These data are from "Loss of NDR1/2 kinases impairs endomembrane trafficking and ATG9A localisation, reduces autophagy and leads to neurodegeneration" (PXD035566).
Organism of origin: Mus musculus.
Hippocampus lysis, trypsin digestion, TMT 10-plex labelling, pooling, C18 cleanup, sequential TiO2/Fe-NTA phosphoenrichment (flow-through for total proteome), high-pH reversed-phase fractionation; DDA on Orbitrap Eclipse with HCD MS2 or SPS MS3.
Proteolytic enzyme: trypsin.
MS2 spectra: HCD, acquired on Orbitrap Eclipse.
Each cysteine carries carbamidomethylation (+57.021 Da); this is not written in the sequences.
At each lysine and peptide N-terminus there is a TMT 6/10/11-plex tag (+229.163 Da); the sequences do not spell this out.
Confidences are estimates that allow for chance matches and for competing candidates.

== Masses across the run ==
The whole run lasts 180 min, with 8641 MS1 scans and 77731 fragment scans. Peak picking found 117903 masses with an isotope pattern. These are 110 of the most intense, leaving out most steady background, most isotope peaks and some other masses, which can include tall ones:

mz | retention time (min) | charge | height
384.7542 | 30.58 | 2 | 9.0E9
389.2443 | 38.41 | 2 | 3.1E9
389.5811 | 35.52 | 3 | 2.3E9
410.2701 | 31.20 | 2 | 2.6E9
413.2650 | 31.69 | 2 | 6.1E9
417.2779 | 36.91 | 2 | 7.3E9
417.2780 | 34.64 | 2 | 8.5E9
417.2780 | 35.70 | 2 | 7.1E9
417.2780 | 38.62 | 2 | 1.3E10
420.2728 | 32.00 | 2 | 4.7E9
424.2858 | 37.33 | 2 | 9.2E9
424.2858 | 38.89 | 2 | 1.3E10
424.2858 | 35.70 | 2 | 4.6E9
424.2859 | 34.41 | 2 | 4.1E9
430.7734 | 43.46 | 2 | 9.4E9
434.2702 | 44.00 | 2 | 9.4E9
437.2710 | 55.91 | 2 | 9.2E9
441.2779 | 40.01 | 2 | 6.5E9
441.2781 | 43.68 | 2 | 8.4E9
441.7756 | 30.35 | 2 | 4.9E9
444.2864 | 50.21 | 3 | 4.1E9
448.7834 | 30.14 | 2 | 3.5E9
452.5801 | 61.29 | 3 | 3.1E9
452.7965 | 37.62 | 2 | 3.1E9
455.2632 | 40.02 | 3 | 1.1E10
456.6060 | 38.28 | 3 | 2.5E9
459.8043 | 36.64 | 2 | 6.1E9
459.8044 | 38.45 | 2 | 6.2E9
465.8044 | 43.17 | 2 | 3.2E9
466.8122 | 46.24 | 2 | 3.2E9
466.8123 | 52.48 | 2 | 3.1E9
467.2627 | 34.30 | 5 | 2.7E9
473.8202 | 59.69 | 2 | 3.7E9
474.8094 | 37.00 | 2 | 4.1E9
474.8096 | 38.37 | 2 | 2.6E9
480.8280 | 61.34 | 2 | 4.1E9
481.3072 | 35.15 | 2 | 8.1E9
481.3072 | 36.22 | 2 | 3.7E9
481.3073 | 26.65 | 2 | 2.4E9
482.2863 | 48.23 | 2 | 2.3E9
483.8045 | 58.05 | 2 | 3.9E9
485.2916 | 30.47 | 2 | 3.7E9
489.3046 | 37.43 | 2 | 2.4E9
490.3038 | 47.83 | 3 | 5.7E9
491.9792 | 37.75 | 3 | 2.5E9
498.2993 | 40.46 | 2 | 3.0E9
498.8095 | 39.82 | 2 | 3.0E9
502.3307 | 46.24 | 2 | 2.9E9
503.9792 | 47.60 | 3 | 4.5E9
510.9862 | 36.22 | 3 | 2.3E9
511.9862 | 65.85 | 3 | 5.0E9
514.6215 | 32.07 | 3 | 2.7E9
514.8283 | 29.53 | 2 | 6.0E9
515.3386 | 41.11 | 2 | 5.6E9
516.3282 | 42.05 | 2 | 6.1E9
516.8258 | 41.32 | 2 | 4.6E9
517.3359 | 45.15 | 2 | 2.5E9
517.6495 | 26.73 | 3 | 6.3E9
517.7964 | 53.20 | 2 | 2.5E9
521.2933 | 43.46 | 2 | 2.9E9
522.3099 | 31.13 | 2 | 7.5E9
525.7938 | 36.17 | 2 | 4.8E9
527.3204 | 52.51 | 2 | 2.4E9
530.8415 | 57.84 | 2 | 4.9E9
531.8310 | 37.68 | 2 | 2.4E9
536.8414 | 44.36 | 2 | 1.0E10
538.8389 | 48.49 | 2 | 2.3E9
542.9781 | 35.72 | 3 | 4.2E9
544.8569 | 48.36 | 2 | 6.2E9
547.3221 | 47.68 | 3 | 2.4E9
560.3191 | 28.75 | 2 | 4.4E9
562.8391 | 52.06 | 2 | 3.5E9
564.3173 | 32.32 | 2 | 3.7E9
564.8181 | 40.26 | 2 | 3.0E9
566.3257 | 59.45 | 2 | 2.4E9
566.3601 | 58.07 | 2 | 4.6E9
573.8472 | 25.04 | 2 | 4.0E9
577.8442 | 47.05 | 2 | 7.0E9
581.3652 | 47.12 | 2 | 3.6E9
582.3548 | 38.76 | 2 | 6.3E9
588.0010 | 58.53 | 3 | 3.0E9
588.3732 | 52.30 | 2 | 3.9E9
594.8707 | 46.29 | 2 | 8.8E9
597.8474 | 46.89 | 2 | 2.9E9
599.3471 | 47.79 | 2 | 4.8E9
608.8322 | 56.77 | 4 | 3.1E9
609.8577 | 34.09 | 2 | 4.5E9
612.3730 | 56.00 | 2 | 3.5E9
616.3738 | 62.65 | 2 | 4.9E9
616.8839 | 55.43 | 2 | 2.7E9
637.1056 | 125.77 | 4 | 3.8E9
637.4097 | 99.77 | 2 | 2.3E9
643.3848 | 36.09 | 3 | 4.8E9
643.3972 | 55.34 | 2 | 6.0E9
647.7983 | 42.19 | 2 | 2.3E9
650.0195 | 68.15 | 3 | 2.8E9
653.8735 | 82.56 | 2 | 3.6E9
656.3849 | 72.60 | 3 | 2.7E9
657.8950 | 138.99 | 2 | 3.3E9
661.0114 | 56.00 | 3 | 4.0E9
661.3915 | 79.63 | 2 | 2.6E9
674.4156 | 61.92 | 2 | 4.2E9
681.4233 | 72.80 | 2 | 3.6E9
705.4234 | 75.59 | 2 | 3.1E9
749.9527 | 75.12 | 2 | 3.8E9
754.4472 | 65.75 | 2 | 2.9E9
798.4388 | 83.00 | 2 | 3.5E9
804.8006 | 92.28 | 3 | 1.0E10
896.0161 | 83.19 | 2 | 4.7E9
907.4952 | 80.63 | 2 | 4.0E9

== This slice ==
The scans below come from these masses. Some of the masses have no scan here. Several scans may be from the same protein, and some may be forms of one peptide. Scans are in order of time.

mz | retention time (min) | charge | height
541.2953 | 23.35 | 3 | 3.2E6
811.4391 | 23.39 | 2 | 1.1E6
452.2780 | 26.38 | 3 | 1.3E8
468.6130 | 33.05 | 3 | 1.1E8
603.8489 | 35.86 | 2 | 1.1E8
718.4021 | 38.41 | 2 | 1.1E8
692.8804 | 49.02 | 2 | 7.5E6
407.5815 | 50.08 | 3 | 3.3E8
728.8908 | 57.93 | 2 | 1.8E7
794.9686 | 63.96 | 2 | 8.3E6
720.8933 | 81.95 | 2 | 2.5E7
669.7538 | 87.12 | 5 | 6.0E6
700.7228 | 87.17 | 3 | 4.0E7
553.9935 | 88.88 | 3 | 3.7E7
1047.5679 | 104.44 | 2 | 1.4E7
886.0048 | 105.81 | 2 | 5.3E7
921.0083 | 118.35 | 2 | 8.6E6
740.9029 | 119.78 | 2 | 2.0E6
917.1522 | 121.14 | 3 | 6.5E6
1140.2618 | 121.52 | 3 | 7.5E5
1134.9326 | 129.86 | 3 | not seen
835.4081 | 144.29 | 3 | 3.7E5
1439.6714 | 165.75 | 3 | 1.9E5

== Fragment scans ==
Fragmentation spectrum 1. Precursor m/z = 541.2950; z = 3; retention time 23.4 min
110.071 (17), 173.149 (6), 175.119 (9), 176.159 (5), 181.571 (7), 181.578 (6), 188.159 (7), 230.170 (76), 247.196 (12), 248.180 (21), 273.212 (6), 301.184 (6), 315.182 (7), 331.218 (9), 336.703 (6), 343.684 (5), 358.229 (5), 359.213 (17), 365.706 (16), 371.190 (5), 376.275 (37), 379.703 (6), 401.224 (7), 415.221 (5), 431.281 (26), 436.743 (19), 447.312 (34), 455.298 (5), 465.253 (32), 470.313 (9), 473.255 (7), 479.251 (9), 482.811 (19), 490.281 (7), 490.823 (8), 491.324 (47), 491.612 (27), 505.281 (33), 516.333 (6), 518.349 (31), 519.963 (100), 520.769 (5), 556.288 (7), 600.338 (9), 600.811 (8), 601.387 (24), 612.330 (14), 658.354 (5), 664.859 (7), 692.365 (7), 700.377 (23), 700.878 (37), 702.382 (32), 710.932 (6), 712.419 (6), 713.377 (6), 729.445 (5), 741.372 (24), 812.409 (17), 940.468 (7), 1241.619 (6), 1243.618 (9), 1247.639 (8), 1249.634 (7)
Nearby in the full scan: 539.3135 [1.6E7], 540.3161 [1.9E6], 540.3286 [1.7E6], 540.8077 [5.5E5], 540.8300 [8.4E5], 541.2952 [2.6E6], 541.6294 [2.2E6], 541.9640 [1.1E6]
Peptide matches:
  ENREAQM(ox)AAK (prob. 0.99)
Matched peaks:
ion	m/z
whole tag	230.170
b3++	315.182
a1	331.218
b1	359.213
b4-NH3++	371.190
y1	376.275
b4++	379.703
b5++	415.221
y2	447.312
b2	473.255
b6++	479.251
y3	518.349
parent-CH4SO+++	519.963
y4-CH4SO	601.387
b3-NH3	612.330
y5-CH4SO	729.445
b4-NH3	741.372
b5-NH3	812.409
b6-NH3	940.468

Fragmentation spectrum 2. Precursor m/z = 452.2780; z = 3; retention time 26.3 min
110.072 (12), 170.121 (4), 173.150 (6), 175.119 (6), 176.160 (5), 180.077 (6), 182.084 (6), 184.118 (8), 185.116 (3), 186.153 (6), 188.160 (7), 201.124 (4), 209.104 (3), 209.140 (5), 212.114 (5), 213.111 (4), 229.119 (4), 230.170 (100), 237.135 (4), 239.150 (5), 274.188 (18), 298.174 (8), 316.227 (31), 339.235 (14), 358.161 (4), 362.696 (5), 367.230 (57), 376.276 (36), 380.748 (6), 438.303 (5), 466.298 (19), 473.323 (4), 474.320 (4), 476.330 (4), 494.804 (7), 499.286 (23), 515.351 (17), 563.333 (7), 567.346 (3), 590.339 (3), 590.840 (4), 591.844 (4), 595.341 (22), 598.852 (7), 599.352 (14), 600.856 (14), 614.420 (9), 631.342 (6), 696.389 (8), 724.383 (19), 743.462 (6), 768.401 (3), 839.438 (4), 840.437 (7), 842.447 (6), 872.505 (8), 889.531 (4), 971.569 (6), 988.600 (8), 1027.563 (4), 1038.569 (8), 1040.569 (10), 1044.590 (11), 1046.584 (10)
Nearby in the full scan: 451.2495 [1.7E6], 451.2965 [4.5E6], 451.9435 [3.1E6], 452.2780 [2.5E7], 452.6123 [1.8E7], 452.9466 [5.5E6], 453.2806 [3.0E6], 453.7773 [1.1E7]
Peptide matches:
  HVEEVRK (prob. 0.99)
Matched peaks:
ion	m/z
H immonium	110.072
b1++	184.118
VE-CO internal	201.124
VE internal	229.119
whole tag	230.170
b3++	298.174
y3++	316.227
a1	339.235
VEE internal	358.161
b4++	362.696
b1	367.230
y1	376.276
y4++	380.748
a2	438.303
b2	466.298
y6++	494.804
y2-NH3	515.351
a3	567.346
b3	595.341
y3-NH3	614.420
a4	696.389
b4	724.383
y4-NH3	743.462
y5-NH3	872.505
y5	889.531
y6-NH3	971.569
y6	988.600

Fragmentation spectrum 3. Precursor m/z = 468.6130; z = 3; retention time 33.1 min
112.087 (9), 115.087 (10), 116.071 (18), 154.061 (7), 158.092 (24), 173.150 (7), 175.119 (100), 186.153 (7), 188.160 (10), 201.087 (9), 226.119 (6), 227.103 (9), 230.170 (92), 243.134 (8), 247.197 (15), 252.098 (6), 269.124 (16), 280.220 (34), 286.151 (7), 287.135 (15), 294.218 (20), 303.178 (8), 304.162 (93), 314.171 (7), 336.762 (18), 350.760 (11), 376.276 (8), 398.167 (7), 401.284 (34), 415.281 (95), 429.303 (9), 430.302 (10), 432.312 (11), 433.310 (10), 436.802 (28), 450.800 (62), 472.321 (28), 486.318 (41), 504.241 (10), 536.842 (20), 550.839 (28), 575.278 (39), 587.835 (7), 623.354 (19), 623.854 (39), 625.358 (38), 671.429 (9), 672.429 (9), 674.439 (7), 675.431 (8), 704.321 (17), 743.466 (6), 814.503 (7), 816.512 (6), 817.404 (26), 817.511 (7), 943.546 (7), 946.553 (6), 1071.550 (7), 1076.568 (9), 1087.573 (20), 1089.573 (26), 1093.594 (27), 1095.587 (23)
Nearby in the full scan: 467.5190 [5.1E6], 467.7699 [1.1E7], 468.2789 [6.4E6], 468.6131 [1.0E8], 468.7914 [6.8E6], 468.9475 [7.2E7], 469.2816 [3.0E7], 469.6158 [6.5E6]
Peptide matches:
  KLEAAEER (prob. 0.99)
Matched peaks:
ion	m/z
R-NH3 immonium	112.087
y1-NH3	158.092
y1	175.119
EA internal	201.087
whole tag	230.170
LE internal	243.134
y2-H2O	286.151
y2-NH3	287.135
b1++	294.218
y2	304.162
LEA internal	314.171
b2++	350.760
b3++	415.281
b4++	450.800
b5++	486.318
y4	504.241
b6++	550.839
y5	575.278
y6	704.321
y7	817.404

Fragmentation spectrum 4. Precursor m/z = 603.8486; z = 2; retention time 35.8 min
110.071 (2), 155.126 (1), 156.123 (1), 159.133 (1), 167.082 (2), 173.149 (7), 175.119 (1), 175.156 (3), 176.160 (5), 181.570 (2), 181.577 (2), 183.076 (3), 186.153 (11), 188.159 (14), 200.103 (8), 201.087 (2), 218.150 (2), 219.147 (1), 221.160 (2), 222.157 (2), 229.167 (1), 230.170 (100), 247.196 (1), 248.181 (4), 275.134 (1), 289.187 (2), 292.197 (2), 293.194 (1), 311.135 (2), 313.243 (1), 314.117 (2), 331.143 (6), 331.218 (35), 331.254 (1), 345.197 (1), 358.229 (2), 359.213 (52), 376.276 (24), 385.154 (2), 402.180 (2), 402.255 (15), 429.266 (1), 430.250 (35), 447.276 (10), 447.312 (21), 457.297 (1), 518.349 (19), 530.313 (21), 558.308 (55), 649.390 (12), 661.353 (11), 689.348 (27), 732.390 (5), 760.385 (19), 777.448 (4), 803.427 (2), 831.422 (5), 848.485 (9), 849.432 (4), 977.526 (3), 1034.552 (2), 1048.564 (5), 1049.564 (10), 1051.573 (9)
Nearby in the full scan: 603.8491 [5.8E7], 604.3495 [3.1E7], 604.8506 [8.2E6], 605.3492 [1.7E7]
Compared with scan 1, the neutral mass is about 415.18 Da lighter. Shared peaks include that scan's b1, y1, y2 and y3.
Peptide matches:
  EAQMAAK (prob. 0.99)
Matched peaks:
ion	m/z
AQ internal	200.103
whole tag	230.170
AQM internal	331.143
a1	331.218
b1	359.213
y1	376.276
AQMA internal	402.180
a2	402.255
b2	430.250
y2	447.312
y3	518.349
a3	530.313
b3	558.308
y4	649.390
a4	661.353
b4	689.348
a5	732.390
b5	760.385
y5	777.448
a6	803.427
b6	831.422
y6	848.485

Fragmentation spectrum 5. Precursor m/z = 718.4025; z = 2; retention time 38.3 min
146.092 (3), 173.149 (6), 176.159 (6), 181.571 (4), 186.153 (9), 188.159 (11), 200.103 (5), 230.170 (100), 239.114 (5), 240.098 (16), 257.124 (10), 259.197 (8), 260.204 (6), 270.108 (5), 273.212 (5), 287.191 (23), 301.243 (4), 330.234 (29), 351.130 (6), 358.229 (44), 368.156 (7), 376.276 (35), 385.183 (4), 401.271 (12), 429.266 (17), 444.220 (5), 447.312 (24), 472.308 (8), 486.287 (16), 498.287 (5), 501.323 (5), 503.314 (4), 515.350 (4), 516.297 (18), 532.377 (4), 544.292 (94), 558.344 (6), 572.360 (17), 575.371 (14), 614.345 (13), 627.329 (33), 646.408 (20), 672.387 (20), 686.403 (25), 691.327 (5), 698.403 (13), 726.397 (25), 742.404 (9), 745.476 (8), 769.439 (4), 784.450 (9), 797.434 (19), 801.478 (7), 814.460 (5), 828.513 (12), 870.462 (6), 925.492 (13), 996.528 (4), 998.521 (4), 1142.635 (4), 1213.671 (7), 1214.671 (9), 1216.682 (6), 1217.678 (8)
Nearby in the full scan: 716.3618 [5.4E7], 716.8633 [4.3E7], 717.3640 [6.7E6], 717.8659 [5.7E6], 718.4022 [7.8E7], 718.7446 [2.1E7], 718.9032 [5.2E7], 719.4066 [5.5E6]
Peptide matches:
  GAADM(ox)VAQAK (prob. 0.99)
Matched peaks:
ion	m/z
whole tag	230.170
a1	259.197
b1	287.191
a2	330.234
b2	358.229
y1	376.276
a3	401.271
b3	429.266
y2	447.312
a4	516.297
b4	544.292
y3-NH3	558.344
y3	575.371
b5-CH4SO	627.329
y4	646.408
parent-CH4SO++	686.403
b5	691.327
b6-CH4SO	726.397
y5	745.476
b7-CH4SO	797.434
y6-CH4SO	828.513
b8-CH4SO	925.492
b9-CH4SO	996.528

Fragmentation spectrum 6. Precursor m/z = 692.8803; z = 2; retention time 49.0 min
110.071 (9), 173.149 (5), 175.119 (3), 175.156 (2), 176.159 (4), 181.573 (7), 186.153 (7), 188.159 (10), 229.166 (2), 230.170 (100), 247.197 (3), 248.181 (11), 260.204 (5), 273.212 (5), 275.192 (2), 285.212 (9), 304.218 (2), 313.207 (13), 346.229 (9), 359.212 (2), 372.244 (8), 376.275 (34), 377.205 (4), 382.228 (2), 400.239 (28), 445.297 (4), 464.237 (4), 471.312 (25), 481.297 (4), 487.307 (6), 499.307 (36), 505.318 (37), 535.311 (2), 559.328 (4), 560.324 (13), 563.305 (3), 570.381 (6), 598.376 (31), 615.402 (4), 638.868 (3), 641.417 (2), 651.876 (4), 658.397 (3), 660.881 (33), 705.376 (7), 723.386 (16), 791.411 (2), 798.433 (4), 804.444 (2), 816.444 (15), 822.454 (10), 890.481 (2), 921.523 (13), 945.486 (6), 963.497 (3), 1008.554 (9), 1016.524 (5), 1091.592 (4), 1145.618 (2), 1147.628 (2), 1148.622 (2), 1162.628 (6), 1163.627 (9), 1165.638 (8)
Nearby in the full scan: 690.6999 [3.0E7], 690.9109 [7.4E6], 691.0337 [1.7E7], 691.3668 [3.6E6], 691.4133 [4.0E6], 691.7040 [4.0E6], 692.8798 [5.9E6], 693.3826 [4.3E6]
Peptide matches:
  M(ox)SVVW(diox)EK (prob. 0.90)
Matched peaks:
ion	m/z
whole tag	230.170
y1	376.275
b1	377.205
b2-CH4SO	400.239
b2	464.237
y2-H2O	487.307
b3-CH4SO	499.307
y2	505.318
a3	535.311
b3	563.305
b4-CH4SO	598.376
parent-CH4SO++	660.881
y3-H2O	705.376
y3	723.386
y4-H2O	804.444
b5-CH4SO	816.444
y4	822.454
y5	921.523
b6-CH4SO	945.486
y6	1008.554

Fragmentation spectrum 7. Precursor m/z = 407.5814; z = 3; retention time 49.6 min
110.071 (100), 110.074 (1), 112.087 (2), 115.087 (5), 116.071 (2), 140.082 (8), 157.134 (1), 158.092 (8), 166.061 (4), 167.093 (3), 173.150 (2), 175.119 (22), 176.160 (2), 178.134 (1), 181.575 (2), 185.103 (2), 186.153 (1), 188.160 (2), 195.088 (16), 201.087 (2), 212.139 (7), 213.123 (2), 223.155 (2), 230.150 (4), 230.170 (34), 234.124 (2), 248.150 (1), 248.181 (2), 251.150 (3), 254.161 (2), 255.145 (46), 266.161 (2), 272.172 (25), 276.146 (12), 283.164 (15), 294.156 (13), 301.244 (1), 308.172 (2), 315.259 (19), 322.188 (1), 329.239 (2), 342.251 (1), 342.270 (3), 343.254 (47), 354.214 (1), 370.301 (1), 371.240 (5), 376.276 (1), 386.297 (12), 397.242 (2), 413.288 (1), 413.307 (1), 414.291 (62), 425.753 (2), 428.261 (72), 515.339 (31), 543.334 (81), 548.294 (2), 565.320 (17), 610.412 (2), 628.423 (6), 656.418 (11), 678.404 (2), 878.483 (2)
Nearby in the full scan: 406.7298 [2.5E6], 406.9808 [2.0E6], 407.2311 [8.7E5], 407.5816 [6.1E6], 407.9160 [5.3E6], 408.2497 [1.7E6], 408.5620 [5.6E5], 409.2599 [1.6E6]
Peptide matches:
  LAEIHGVPR (prob. 0.99)
Matched peaks:
ion	m/z
H immonium	110.071
R-NH3 immonium	112.087
y1-NH3	158.092
HG-CO internal	167.093
y1	175.119
HG internal	195.088
AE internal	201.087
IH-CO internal	223.155
whole tag	230.170
IH internal	251.150
y2-H2O	254.161
y2-NH3	255.145
y2	272.172
y5++	283.164
HGV internal	294.156
IHG internal	308.172
a1	315.259
b1	343.254
y3-NH3	354.214
y3	371.240
a2	386.297
b5++	397.242
b2	414.291
b6++	425.753
y4	428.261
a3	515.339
b3	543.334
y5-NH3	548.294
y5	565.320
a4	628.423
b4	656.418
y6	678.404
y8	878.483

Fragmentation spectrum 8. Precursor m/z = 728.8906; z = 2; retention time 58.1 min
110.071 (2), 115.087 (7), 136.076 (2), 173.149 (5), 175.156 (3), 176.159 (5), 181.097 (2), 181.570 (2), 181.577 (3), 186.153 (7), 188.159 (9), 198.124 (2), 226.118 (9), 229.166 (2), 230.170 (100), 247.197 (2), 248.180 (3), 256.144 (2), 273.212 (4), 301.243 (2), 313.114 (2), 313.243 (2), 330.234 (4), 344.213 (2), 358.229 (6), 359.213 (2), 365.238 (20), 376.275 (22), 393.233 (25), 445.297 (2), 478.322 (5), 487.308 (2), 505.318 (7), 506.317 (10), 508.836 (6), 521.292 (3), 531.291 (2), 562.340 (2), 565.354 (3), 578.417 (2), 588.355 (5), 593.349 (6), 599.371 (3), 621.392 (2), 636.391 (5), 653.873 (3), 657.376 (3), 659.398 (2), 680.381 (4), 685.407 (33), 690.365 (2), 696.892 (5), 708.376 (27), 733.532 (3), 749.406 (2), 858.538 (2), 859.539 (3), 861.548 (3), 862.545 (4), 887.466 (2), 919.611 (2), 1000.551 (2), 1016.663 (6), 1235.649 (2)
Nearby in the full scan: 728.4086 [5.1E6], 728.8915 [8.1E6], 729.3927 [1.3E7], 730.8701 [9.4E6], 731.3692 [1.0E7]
Peptide matches:
  YLSDPM(ox)EK (prob. 0.99)
Matched peaks:
ion	m/z
Y immonium	136.076
whole tag	230.170
a1	365.238
y1	376.275
b1	393.233
a2	478.322
y2-H2O	487.308
y2	505.318
b2	506.317
a3	565.354
y3-CH4SO	588.355
b3	593.349
a4	680.381
y4-CH4SO	685.407
b4-H2O	690.365
parent-CH4SO++	696.892
b4	708.376
y4	749.406
y6-CH4SO	887.466
y7-CH4SO	1000.551

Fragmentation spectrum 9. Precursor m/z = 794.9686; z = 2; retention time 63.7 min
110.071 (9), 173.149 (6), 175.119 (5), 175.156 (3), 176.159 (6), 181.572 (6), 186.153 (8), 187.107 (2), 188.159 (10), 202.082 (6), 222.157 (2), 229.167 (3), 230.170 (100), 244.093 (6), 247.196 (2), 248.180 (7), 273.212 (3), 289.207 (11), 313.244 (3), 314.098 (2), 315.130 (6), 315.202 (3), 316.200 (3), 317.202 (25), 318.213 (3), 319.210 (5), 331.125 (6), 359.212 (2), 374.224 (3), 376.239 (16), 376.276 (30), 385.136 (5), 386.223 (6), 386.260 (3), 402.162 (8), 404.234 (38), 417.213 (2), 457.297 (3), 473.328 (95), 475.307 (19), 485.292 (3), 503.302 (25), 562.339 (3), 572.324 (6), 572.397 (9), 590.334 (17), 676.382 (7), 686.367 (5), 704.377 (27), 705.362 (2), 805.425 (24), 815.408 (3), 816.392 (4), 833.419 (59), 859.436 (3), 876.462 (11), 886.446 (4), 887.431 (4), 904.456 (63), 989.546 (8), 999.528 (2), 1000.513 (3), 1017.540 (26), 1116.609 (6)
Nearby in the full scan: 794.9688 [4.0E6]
Peptide matches:
  SSVSNEALVPK (prob. 0.99)
Matched peaks:
ion	m/z
SV internal	187.107
SN internal	202.082
whole tag	230.170
NE internal	244.093
a1	289.207
NEA internal	315.130
b1	317.202
SNE internal	331.125
a2	376.239
y1	376.276
b2-H2O	386.223
SNEA internal	402.162
b2	404.234
y2	473.328
a3	475.307
b3-H2O	485.292
b3	503.302
a4	562.339
b4-H2O	572.324
y3	572.397
b4	590.334
a5	676.382
b5-H2O	686.367
b5	704.377
a6	805.425
b6-H2O	815.408
b6-NH3	816.392
b6	833.419
a7	876.462
b7-H2O	886.446
b7-NH3	887.431
b7	904.456
a8	989.546
b8-H2O	999.528
b8-NH3	1000.513
b8	1017.540
b9	1116.609

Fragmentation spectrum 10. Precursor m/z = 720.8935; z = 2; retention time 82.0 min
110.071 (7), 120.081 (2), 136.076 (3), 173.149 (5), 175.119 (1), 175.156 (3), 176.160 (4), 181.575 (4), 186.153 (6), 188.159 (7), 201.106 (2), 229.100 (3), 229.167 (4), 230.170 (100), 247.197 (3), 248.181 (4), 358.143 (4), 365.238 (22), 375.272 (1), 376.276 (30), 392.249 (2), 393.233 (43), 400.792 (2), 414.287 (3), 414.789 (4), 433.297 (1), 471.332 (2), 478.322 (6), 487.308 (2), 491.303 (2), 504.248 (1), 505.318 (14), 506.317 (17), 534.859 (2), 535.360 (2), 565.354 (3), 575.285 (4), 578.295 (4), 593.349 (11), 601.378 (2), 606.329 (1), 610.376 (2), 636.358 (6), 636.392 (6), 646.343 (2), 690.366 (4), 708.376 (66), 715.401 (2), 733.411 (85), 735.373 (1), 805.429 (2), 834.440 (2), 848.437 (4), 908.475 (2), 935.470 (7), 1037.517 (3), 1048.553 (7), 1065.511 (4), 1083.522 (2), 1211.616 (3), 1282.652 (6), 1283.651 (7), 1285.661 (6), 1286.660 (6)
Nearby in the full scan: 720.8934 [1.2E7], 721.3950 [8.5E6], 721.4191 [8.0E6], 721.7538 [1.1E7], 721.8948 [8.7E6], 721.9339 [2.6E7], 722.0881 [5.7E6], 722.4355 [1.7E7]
Compared with scan 8, this peptide measures about 15.99 Da lighter. The peaks in common include scan 8's b1, b2, b3, b4, y1 and y2. Shifted by that mass: scan 8's y4 to 733.411.
Peptide matches:
  YLSDPMEK (prob. 0.99)
Matched peaks:
ion	m/z
Y immonium	136.076
PM-CO internal	201.106
PM internal	229.100
whole tag	230.170
PME internal	358.143
a1	365.238
y1	376.276
b1	393.233
a2	478.322
y2-H2O	487.308
y2	505.318
b2	506.317
a3	565.354
b3	593.349
y3	636.358
b4-H2O	690.366
b4	708.376
y4-H2O	715.401
y4	733.411
b5	805.429
y5	848.437
y6	935.470
a7	1037.517
y7	1048.553
b7	1065.511

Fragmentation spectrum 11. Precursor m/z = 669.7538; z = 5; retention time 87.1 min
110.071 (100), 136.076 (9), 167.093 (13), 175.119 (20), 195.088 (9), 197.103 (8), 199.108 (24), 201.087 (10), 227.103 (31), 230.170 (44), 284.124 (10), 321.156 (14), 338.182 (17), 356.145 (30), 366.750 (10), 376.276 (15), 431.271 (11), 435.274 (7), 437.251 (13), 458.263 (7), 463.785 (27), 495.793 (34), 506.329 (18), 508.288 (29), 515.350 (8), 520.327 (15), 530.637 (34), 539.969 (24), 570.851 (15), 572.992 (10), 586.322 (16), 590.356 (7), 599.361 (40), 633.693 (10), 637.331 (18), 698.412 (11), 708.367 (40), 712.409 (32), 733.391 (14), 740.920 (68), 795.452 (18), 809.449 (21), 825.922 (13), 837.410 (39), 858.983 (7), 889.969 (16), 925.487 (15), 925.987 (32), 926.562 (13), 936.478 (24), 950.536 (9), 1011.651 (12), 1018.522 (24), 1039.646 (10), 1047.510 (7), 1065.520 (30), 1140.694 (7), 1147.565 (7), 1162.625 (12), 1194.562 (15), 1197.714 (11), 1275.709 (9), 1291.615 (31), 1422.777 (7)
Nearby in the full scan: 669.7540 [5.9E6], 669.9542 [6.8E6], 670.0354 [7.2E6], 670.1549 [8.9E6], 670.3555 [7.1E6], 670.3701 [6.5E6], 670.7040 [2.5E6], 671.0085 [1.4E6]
Peptide matches:
  RLLEQGITGPEGHVLSHPEEVEAEAVYR (prob. 0.99)
Matched peaks:
ion	m/z
H immonium	110.071
Y immonium	136.076
GH-CO internal	167.093
y1	175.119
GH internal	195.088
PE-CO internal	199.108
EA internal	201.087
PE internal	227.103
whole tag	230.170
GPE internal	284.124
y2-NH3	321.156
y2	338.182
PEE internal	356.145
b5++	435.274
y3	437.251
b6++	463.785
y4	508.288
b7++	520.327
b13+++	539.969
b8++	570.851
b14+++	572.992
b9-H2O++	590.356
b9++	599.361
y5	637.331
y6	708.367
b11++	712.409
b12++	740.920
b13++	809.449
y7	837.410
b14++	858.983
b6	926.562
y8	936.478
b16-NH3++	950.536
a7	1011.651
b7	1039.646
y9-H2O	1047.510
y9	1065.520
b8	1140.694
y10	1194.562
b9	1197.714
y11	1291.615

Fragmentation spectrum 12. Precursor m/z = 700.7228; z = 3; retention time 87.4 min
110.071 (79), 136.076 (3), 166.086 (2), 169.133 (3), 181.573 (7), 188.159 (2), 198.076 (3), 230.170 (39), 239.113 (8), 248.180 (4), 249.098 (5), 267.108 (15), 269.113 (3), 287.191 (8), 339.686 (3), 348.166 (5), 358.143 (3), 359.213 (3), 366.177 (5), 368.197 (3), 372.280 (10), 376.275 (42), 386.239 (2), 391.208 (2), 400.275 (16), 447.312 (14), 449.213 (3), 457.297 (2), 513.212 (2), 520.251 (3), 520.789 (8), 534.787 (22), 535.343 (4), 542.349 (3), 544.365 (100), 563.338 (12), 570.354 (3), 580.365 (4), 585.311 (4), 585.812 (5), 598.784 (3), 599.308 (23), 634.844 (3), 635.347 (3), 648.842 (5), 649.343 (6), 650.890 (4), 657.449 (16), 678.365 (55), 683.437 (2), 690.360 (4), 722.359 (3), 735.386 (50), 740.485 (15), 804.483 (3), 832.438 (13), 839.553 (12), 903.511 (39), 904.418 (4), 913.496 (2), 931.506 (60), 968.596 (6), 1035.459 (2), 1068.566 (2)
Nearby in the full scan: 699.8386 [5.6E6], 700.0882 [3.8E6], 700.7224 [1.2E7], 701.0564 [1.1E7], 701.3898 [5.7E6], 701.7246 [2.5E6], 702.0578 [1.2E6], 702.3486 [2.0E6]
Peptide matches:
  GLYDGPVHEVM(ox)LPAK (prob. 0.99)
Matched peaks:
ion	m/z
H immonium	110.071
Y immonium	136.076
whole tag	230.170
HE-CO internal	239.113
HE-H2O internal	249.098
HE internal	267.108
b1	287.191
VHE-H2O internal	348.166
VHE internal	366.177
a2	372.280
y1	376.275
GPVH internal	391.208
b2	400.275
y2	447.312
HEVM(ox) internal	513.212
b8++	534.787
a3	535.343
y3	544.365
b3	563.338
b9++	599.308
b10++	648.842
b10++ isotope	649.343
y4	657.449
b4	678.365
b11++	722.359
b5	735.386
y5-CH4SO	740.485
y5	804.483
b6	832.438
y6-CH4SO	839.553
a7	903.511
b7-H2O	913.496
b7	931.506
y7-CH4SO	968.596
b8	1068.566

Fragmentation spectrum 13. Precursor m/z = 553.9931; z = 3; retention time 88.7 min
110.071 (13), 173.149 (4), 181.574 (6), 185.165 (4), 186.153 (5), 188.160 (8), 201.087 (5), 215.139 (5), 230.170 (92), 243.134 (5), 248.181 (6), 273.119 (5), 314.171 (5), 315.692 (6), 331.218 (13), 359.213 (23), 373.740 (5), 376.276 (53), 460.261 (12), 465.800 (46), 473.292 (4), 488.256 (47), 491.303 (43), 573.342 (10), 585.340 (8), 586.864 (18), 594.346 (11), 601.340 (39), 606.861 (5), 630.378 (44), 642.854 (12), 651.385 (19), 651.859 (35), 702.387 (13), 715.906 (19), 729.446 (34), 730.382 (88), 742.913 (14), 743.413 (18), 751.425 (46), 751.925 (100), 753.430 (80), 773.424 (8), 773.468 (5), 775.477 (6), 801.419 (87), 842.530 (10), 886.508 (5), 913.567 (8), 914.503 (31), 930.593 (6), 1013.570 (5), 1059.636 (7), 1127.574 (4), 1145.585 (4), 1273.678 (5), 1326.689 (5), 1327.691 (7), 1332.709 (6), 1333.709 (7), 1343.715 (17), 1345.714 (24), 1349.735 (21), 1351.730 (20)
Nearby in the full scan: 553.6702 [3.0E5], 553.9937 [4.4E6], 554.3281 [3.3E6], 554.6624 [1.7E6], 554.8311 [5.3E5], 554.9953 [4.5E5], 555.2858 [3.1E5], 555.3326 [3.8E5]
Peptide matches:
  EELEALVRDK (prob. 0.99)
Matched peaks:
ion	m/z
EA internal	201.087
EL-CO internal	215.139
whole tag	230.170
EL internal	243.134
LEA internal	314.171
y3-NH3++	315.692
a1	331.218
b1	359.213
y4++	373.740
y1	376.276
a2	460.261
y6++	465.800
y2-H2O	473.292
b2	488.256
y2	491.303
a3	573.342
b8++	585.340
y8++	586.864
b3	601.340
y3-NH3	630.378
b9++	642.854
y9++	651.385
a4	702.387
y4-NH3	729.446
b4	730.382
a5	773.424
b5	801.419
y5-NH3	842.530
a6	886.508
y6-NH3	913.567
b6	914.503
y6	930.593
b7	1013.570
y7	1059.636

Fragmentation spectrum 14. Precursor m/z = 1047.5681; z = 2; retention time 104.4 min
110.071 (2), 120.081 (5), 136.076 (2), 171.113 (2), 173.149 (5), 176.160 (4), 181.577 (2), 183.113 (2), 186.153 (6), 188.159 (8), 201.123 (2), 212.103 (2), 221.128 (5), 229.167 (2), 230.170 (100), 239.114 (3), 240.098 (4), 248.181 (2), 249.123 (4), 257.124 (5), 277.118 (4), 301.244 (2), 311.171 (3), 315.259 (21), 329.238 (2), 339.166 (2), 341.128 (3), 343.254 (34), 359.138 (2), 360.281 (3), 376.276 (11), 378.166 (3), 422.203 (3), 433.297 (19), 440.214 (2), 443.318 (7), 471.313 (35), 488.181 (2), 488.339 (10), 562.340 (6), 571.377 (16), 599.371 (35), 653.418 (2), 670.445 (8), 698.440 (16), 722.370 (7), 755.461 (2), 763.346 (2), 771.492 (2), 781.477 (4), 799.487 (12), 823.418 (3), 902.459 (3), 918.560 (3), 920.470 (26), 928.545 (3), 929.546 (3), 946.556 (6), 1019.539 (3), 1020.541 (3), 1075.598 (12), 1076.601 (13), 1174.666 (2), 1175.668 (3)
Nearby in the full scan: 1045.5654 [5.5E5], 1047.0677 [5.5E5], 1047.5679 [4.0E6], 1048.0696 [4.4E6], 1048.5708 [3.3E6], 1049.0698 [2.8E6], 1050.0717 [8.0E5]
Peptide matches:
  LQQVTFEVPTCEGK (prob. 0.99)
Matched peaks:
ion	m/z
F immonium	120.081
VT-H2O internal	183.113
VT internal	201.123
TF-CO internal	221.128
whole tag	230.170
TF internal	249.123
QQ internal	257.124
FE internal	277.118
a1	315.259
PTC-H2O internal	341.128
b1	343.254
PTC internal	359.138
y1	376.276
TFE internal	378.166
y2	433.297
a2	443.318
b2	471.313
PTCE internal	488.181
y3	562.340
a3	571.377
b3	599.371
a4	670.445
b4	698.440
y4	722.370
a5	771.492
b5-H2O	781.477
b5	799.487
y5	823.418
y6-H2O	902.459
a6	918.560
y6	920.470
b6-H2O	928.545
b6-H2O isotope	929.546
b6	946.556
y7	1019.539
y7 isotope	1020.541
b7	1075.598
b7 isotope	1076.601
b8	1174.666
b8 isotope	1175.668

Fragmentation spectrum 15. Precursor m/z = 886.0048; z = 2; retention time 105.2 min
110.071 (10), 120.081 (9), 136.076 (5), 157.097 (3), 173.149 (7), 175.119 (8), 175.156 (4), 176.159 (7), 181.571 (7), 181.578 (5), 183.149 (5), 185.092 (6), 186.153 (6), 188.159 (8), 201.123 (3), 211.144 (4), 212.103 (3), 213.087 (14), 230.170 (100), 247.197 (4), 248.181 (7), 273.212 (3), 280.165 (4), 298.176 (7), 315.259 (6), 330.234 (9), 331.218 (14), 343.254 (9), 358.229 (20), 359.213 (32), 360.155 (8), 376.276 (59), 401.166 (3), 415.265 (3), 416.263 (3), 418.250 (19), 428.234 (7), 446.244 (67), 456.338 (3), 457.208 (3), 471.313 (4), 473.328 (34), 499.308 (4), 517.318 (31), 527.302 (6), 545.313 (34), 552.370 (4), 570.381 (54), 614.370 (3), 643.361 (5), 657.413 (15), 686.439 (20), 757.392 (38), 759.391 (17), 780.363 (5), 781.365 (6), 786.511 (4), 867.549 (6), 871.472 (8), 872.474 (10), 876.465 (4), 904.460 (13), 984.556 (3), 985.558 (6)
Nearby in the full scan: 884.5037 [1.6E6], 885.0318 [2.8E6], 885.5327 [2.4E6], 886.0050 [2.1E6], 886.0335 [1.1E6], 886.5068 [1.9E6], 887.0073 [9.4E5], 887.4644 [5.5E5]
Peptide matches:
  ESVPDFPLSPPK (prob. 0.99)
Matched peaks:
ion	m/z
F immonium	120.081
SP-CO internal	157.097
PL-CO internal	183.149
SP internal	185.092
LS internal	201.123
PL internal	211.144
PD internal	213.087
whole tag	230.170
PLS-H2O internal	280.165
PLS internal	298.176
a1	331.218
b1	359.213
PDF internal	360.155
y1	376.276
a2	418.250
b2-H2O	428.234
b2	446.244
PDFP internal	457.208
y2	473.328
a3	517.318
b3-H2O	527.302
b3	545.313
y3-H2O	552.370
y3	570.381
y4	657.413
b5	757.392
y6	867.549
a6	876.465
b6	904.460

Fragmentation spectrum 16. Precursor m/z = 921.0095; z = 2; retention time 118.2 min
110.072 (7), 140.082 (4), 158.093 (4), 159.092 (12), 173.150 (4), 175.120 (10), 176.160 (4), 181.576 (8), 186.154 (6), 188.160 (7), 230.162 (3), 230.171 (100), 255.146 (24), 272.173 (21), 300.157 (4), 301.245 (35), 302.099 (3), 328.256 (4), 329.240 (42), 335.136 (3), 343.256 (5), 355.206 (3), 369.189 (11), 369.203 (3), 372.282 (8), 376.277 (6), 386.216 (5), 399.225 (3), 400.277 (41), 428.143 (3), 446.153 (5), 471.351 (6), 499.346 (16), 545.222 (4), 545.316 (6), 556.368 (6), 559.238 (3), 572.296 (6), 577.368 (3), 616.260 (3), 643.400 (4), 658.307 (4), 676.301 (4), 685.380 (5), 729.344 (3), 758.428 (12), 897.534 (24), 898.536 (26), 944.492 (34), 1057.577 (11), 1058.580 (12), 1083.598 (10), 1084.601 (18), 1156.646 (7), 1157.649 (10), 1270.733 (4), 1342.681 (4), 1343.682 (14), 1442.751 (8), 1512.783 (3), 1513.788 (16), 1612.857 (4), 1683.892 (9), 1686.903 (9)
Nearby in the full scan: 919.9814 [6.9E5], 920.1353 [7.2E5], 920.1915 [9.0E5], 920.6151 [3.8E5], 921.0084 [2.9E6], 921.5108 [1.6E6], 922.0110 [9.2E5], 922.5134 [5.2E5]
Peptide matches:
  VAVGSDADLVIWNPR (prob. 0.99)
Matched peaks:
ion	m/z
y1-NH3	158.093
W immonium	159.092
y1	175.120
whole tag	230.171
y2-NH3	255.146
y2	272.173
ADL internal	300.157
a1	301.245
DAD internal	302.099
b1	329.240
y3-NH3	369.189
a2	372.282
y3	386.216
ADLV internal	399.225
b2	400.277
a3	471.351
b3	499.346
b4	556.368
y4	572.296
b5	643.400
y5	685.380
b6	758.428
y7	897.534
y7 isotope	898.536
b8	944.492
b9	1057.577
b9 isotope	1058.580
y9	1083.598
b10	1156.646
b10 isotope	1157.649
y12	1342.681
y14	1512.783

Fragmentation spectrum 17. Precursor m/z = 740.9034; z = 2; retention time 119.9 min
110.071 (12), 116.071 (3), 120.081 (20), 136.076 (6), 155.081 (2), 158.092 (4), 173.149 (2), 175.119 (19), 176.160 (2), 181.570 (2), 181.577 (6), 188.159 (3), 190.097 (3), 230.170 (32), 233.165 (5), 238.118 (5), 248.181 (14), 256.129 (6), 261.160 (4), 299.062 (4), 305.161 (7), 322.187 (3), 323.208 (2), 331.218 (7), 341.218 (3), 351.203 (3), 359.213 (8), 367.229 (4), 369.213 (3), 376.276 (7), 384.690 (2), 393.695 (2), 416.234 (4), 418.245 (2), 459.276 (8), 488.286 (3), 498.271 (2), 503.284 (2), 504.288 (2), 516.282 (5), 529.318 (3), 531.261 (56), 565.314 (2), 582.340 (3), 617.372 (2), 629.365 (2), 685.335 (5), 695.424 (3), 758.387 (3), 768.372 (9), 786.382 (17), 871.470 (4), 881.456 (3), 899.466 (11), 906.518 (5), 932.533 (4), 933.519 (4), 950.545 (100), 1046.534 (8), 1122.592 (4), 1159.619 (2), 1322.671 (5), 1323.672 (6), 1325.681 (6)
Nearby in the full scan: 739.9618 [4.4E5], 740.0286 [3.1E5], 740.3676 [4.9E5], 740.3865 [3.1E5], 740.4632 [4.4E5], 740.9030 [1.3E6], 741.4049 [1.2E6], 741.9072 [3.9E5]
Peptide matches:
  EGDPGTIFLFR (prob. 0.99)
Matched peaks:
ion	m/z
F immonium	120.081
PG internal	155.081
y1-NH3	158.092
y1	175.119
whole tag	230.170
IF-CO internal	233.165
PGT-H2O internal	238.118
PGT internal	256.129
IF internal	261.160
y2-NH3	305.161
y2	322.187
a1	331.218
b1	359.213
PGTI internal	369.213
b2	416.234
y3-NH3	418.245
PGTIF internal	516.282
b3	531.261
y4-NH3	565.314
y4	582.340
PGTIFL internal	629.365
b5	685.335
y5	695.424
a6	758.387
b6-H2O	768.372
b6	786.382
a7	871.470
b7-H2O	881.456
b7	899.466
y8-H2O	932.533
y8-NH3	933.519
y8	950.545
b8	1046.534
y10	1122.592
b9	1159.619

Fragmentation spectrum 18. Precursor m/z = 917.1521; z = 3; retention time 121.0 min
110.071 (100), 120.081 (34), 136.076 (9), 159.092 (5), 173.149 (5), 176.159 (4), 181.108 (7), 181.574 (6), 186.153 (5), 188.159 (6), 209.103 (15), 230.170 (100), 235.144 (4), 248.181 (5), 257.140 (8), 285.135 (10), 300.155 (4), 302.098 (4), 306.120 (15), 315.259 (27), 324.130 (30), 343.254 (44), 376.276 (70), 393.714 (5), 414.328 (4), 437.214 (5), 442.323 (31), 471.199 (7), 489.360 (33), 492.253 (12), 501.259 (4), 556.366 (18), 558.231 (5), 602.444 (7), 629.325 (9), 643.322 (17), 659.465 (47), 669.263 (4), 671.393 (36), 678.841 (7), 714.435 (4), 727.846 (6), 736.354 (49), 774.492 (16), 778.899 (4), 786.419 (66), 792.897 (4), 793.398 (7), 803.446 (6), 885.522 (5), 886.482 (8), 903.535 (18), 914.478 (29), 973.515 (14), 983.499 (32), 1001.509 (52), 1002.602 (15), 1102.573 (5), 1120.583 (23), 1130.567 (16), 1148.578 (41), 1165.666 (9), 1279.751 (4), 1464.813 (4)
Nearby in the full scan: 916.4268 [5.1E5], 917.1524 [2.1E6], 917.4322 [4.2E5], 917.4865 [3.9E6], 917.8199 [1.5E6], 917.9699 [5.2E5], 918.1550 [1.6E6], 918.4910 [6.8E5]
Peptide matches:
  IVNDDQSFHADLYVEDGLIK (prob. 0.99)
Matched peaks:
ion	m/z
H immonium	110.071
F immonium	120.081
Y immonium	136.076
HA-CO internal	181.108
HA internal	209.103
whole tag	230.170
FH-CO internal	257.140
FH internal	285.135
ADL internal	300.155
EDG internal	302.098
a1	315.259
HAD internal	324.130
b1	343.254
y1	376.276
a2	414.328
HADL internal	437.214
b2	442.323
FHAD internal	471.199
y2	489.360
b3	556.366
y3	602.444
b9++	643.322
y4	659.465
b4	671.393
b10++	678.841
b11-NH3++	727.846
b11++	736.354
y5	774.492
b5	786.419
b12++	792.897
b12++ isotope	793.398
y6-H2O	885.522
a6	886.482
y6	903.535
b6	914.478
y15-H2O++	973.515
b7-H2O	983.499
b7	1001.509
y7	1002.602
a8	1120.583
b8-H2O	1130.567
b8	1148.578
y8	1165.666
y11	1464.813

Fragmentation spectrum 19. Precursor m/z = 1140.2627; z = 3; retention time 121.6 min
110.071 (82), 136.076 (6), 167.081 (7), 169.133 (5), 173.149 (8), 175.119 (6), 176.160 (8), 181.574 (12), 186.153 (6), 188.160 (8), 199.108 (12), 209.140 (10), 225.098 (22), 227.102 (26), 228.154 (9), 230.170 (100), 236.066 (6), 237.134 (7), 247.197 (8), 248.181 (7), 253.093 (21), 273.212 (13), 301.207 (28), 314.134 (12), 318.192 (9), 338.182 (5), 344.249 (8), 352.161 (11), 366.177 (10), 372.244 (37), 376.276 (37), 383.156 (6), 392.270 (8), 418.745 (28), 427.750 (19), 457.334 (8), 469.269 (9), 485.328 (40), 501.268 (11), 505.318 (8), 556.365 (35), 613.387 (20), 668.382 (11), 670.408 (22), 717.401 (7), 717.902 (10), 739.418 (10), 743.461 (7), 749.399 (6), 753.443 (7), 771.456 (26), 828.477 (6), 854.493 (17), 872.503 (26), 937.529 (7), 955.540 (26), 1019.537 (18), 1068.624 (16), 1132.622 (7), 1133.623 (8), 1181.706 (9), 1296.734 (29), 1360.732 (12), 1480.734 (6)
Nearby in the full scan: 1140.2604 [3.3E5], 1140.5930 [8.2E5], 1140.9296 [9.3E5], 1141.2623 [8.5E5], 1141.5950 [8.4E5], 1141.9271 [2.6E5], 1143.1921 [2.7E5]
Peptide matches:
  AALAGGTTM(ox)ILDHVFPDAGVSLLAAYEQWR (prob. 0.90)
Matched peaks:
ion	m/z
H immonium	110.071
Y immonium	136.076
y1	175.119
HV-CO internal	209.140
DH-CO internal	225.098
whole tag	230.170
HV internal	237.134
DH internal	253.093
a1	273.212
b1	301.207
a2	344.249
DHV internal	352.161
LDH internal	366.177
b2	372.244
a3	457.334
b3	485.328
b4	556.365
b5	613.387
b6	670.408
a7	743.461
b13++	749.399
b7-H2O	753.443
b7	771.456
b8-H2O	854.493
b8	872.503
b9-CH4SO	955.540
b9	1019.537
b10-CH4SO	1068.624
b10	1132.622
b10 isotope	1133.623
b11-CH4SO	1181.706
b12-CH4SO	1296.734
b12	1360.732

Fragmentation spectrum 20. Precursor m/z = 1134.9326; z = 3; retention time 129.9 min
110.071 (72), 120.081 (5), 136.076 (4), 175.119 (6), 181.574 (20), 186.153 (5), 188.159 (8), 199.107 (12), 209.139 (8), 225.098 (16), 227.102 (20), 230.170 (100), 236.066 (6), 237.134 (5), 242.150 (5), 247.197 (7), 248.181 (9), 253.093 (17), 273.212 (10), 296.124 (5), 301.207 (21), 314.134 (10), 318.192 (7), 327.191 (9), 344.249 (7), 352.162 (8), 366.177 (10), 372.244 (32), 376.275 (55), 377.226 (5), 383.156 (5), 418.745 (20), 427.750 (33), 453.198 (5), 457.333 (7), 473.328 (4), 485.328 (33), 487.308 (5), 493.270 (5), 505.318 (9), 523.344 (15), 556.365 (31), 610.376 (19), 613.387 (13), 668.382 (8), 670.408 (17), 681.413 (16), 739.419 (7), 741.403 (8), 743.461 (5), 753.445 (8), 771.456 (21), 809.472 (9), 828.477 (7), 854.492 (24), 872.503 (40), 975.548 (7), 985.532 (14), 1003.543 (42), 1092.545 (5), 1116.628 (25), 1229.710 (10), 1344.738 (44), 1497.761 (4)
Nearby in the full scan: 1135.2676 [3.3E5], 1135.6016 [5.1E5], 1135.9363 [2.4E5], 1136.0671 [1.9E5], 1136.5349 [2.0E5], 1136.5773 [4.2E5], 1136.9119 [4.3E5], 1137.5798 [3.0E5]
Compared with scan 19, this peptide measures about 15.99 Da lighter. Recurring here: that scan's b2, b3, b4, b5, b6, b7, b8 and y1. Moved by the same mass, divided by the ion's charge: scan 19's b9 to 1003.543, b10 to 1116.628, b12 to 1344.738, b13++ to 741.403.
Peptide matches:
  AALAGGTTMILDHVFPDAGVSLLAAYEQWR (prob. 0.90)
Matched peaks:
ion	m/z
H immonium	110.071
F immonium	120.081
Y immonium	136.076
y1	175.119
HV-CO internal	209.139
DH-CO internal	225.098
whole tag	230.170
HV internal	237.134
LAG internal	242.150
DH internal	253.093
a1	273.212
b1	301.207
a2	344.249
DHV internal	352.162
LDH internal	366.177
b2	372.244
a3	457.333
b3	485.328
b4	556.365
b5	613.387
b6	670.408
b13++	741.403
a7	743.461
b7-H2O	753.445
b7	771.456
b8-H2O	854.492
b8	872.503
a9	975.548
b9-H2O	985.532
b9	1003.543
b10	1116.628
b11	1229.710
b12	1344.738

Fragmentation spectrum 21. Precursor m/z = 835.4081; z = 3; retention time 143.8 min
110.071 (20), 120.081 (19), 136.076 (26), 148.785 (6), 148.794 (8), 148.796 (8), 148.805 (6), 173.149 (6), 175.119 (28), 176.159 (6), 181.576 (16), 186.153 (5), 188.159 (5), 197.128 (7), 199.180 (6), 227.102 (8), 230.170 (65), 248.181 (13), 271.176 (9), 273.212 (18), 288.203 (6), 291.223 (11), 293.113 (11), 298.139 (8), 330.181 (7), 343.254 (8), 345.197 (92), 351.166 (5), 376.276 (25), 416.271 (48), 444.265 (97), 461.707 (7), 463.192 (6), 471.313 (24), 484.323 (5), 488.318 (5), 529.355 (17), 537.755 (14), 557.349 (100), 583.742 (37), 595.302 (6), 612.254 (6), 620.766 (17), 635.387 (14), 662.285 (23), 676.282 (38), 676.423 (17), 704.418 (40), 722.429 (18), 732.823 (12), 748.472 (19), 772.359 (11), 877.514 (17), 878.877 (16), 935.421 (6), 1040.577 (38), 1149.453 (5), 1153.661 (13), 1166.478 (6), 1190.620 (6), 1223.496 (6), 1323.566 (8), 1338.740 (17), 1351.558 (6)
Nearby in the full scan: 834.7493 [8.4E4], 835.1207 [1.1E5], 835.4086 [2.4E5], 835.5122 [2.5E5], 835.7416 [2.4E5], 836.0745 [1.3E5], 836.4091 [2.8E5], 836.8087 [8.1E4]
Peptide matches:
  DRCQ(deam)CTDGQIYEIFSLIR (prob. 0.90)
Matched peaks:
ion	m/z
F immonium	120.081
Y immonium	136.076
y1	175.119
whole tag	230.170
y2-NH3	271.176
y2	288.203
b1	345.197
y4	488.318
b7++	583.742
b8++	612.254
y5	635.387
b9++	676.282
b10++	732.823
y6	748.472
b4-H2O	772.359
y7	877.514
b12++	878.877
b13++	935.421
y8	1040.577
b7-NH3	1149.453
y9	1153.661
b7	1166.478
b8	1223.496
a9	1323.566
y11	1338.740
b9	1351.558

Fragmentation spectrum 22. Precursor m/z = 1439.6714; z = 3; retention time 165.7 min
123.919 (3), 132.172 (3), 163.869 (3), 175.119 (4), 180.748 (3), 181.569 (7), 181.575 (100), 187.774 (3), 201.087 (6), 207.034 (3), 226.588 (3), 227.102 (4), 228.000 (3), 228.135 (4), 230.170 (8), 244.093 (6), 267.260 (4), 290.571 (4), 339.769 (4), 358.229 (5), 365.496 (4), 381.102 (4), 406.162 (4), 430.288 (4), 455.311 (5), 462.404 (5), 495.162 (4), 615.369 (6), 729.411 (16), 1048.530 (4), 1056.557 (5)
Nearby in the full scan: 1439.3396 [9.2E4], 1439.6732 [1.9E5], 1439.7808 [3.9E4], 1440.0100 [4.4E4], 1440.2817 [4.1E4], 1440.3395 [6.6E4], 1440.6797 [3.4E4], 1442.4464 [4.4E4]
Peptide matches: unknown

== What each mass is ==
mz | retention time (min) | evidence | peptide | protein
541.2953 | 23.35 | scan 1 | ENREAQM(ox)AAK | Stmn1
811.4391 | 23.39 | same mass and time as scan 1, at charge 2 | ENREAQM(ox)AAK | Stmn1
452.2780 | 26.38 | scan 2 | HVEEVRK | Stmn1
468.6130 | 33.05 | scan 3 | KLEAAEER | Stmn1 (or a close relative)
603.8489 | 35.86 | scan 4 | EAQMAAK | Stmn1
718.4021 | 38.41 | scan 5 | GAADM(ox)VAQAK | Dpysl4
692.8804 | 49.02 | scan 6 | M(ox)SVVW(diox)EK | Dpysl4
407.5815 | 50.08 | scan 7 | LAEIHGVPR | Dpysl4
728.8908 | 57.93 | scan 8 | YLSDPM(ox)EK | Synpr
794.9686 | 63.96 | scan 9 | SSVSNEALVPK | Rmnd1
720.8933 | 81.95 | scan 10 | YLSDPMEK | Synpr
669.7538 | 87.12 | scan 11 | RLLEQGITGPEGHVLSHPEEVEAEAVYR | Dpysl4
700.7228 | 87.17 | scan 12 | GLYDGPVHEVM(ox)LPAK | Dpysl4
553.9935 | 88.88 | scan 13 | EELEALVRDK | Dpysl4
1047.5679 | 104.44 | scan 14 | LQQVTFEVPTCEGK | Synpr
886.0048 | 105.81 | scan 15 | ESVPDFPLSPPK | Stmn1
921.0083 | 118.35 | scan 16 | VAVGSDADLVIWNPR | Dpysl4
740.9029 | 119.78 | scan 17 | EGDPGTIFLFR | Rmnd1
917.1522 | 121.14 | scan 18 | IVNDDQSFHADLYVEDGLIK | Dpysl4
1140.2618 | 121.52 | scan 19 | AALAGGTTM(ox)ILDHVFPDAGVSLLAAYEQWR | Dpysl4
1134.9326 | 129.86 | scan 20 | AALAGGTTMILDHVFPDAGVSLLAAYEQWR | Dpysl4
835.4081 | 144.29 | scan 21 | DRCQ(deam)CTDGQIYEIFSLIR | Dpysl4
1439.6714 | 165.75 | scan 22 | unknown | -

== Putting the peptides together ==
- Scans 1, 2, 3, 4 and 15: 5 peptides of Stathmin (Stmn1, P54227). These scans cover residues 30-41, 53-60, 110-119 and 129-135 of its 149 residues. 1 of the peptides could also come from a close relative.
- Scans 5, 6, 7, 11, 12, 13, 16, 18, 19, 20 and 21: 10 peptides of Dihydropyrimidinase-related protein 4 (Dpysl4, O35098). These scans cover residues 24-43, 95-124, 150-159, 172-189, 211-238, 259-268, 362-368, 401-415 and 488-511 of its 572 residues.
- Scans 8, 10 and 14: 2 peptides of Synaptoporin (Synpr, Q8BGN8). These scans cover residues 51-64 and 210-217 of its 265 residues.
- Scans 9 and 17: 2 peptides of Required for meiotic nuclear division protein 1 homolog (Rmnd1, Q8CI78). These scans cover residues 129-139 and 221-231 of its 450 residues.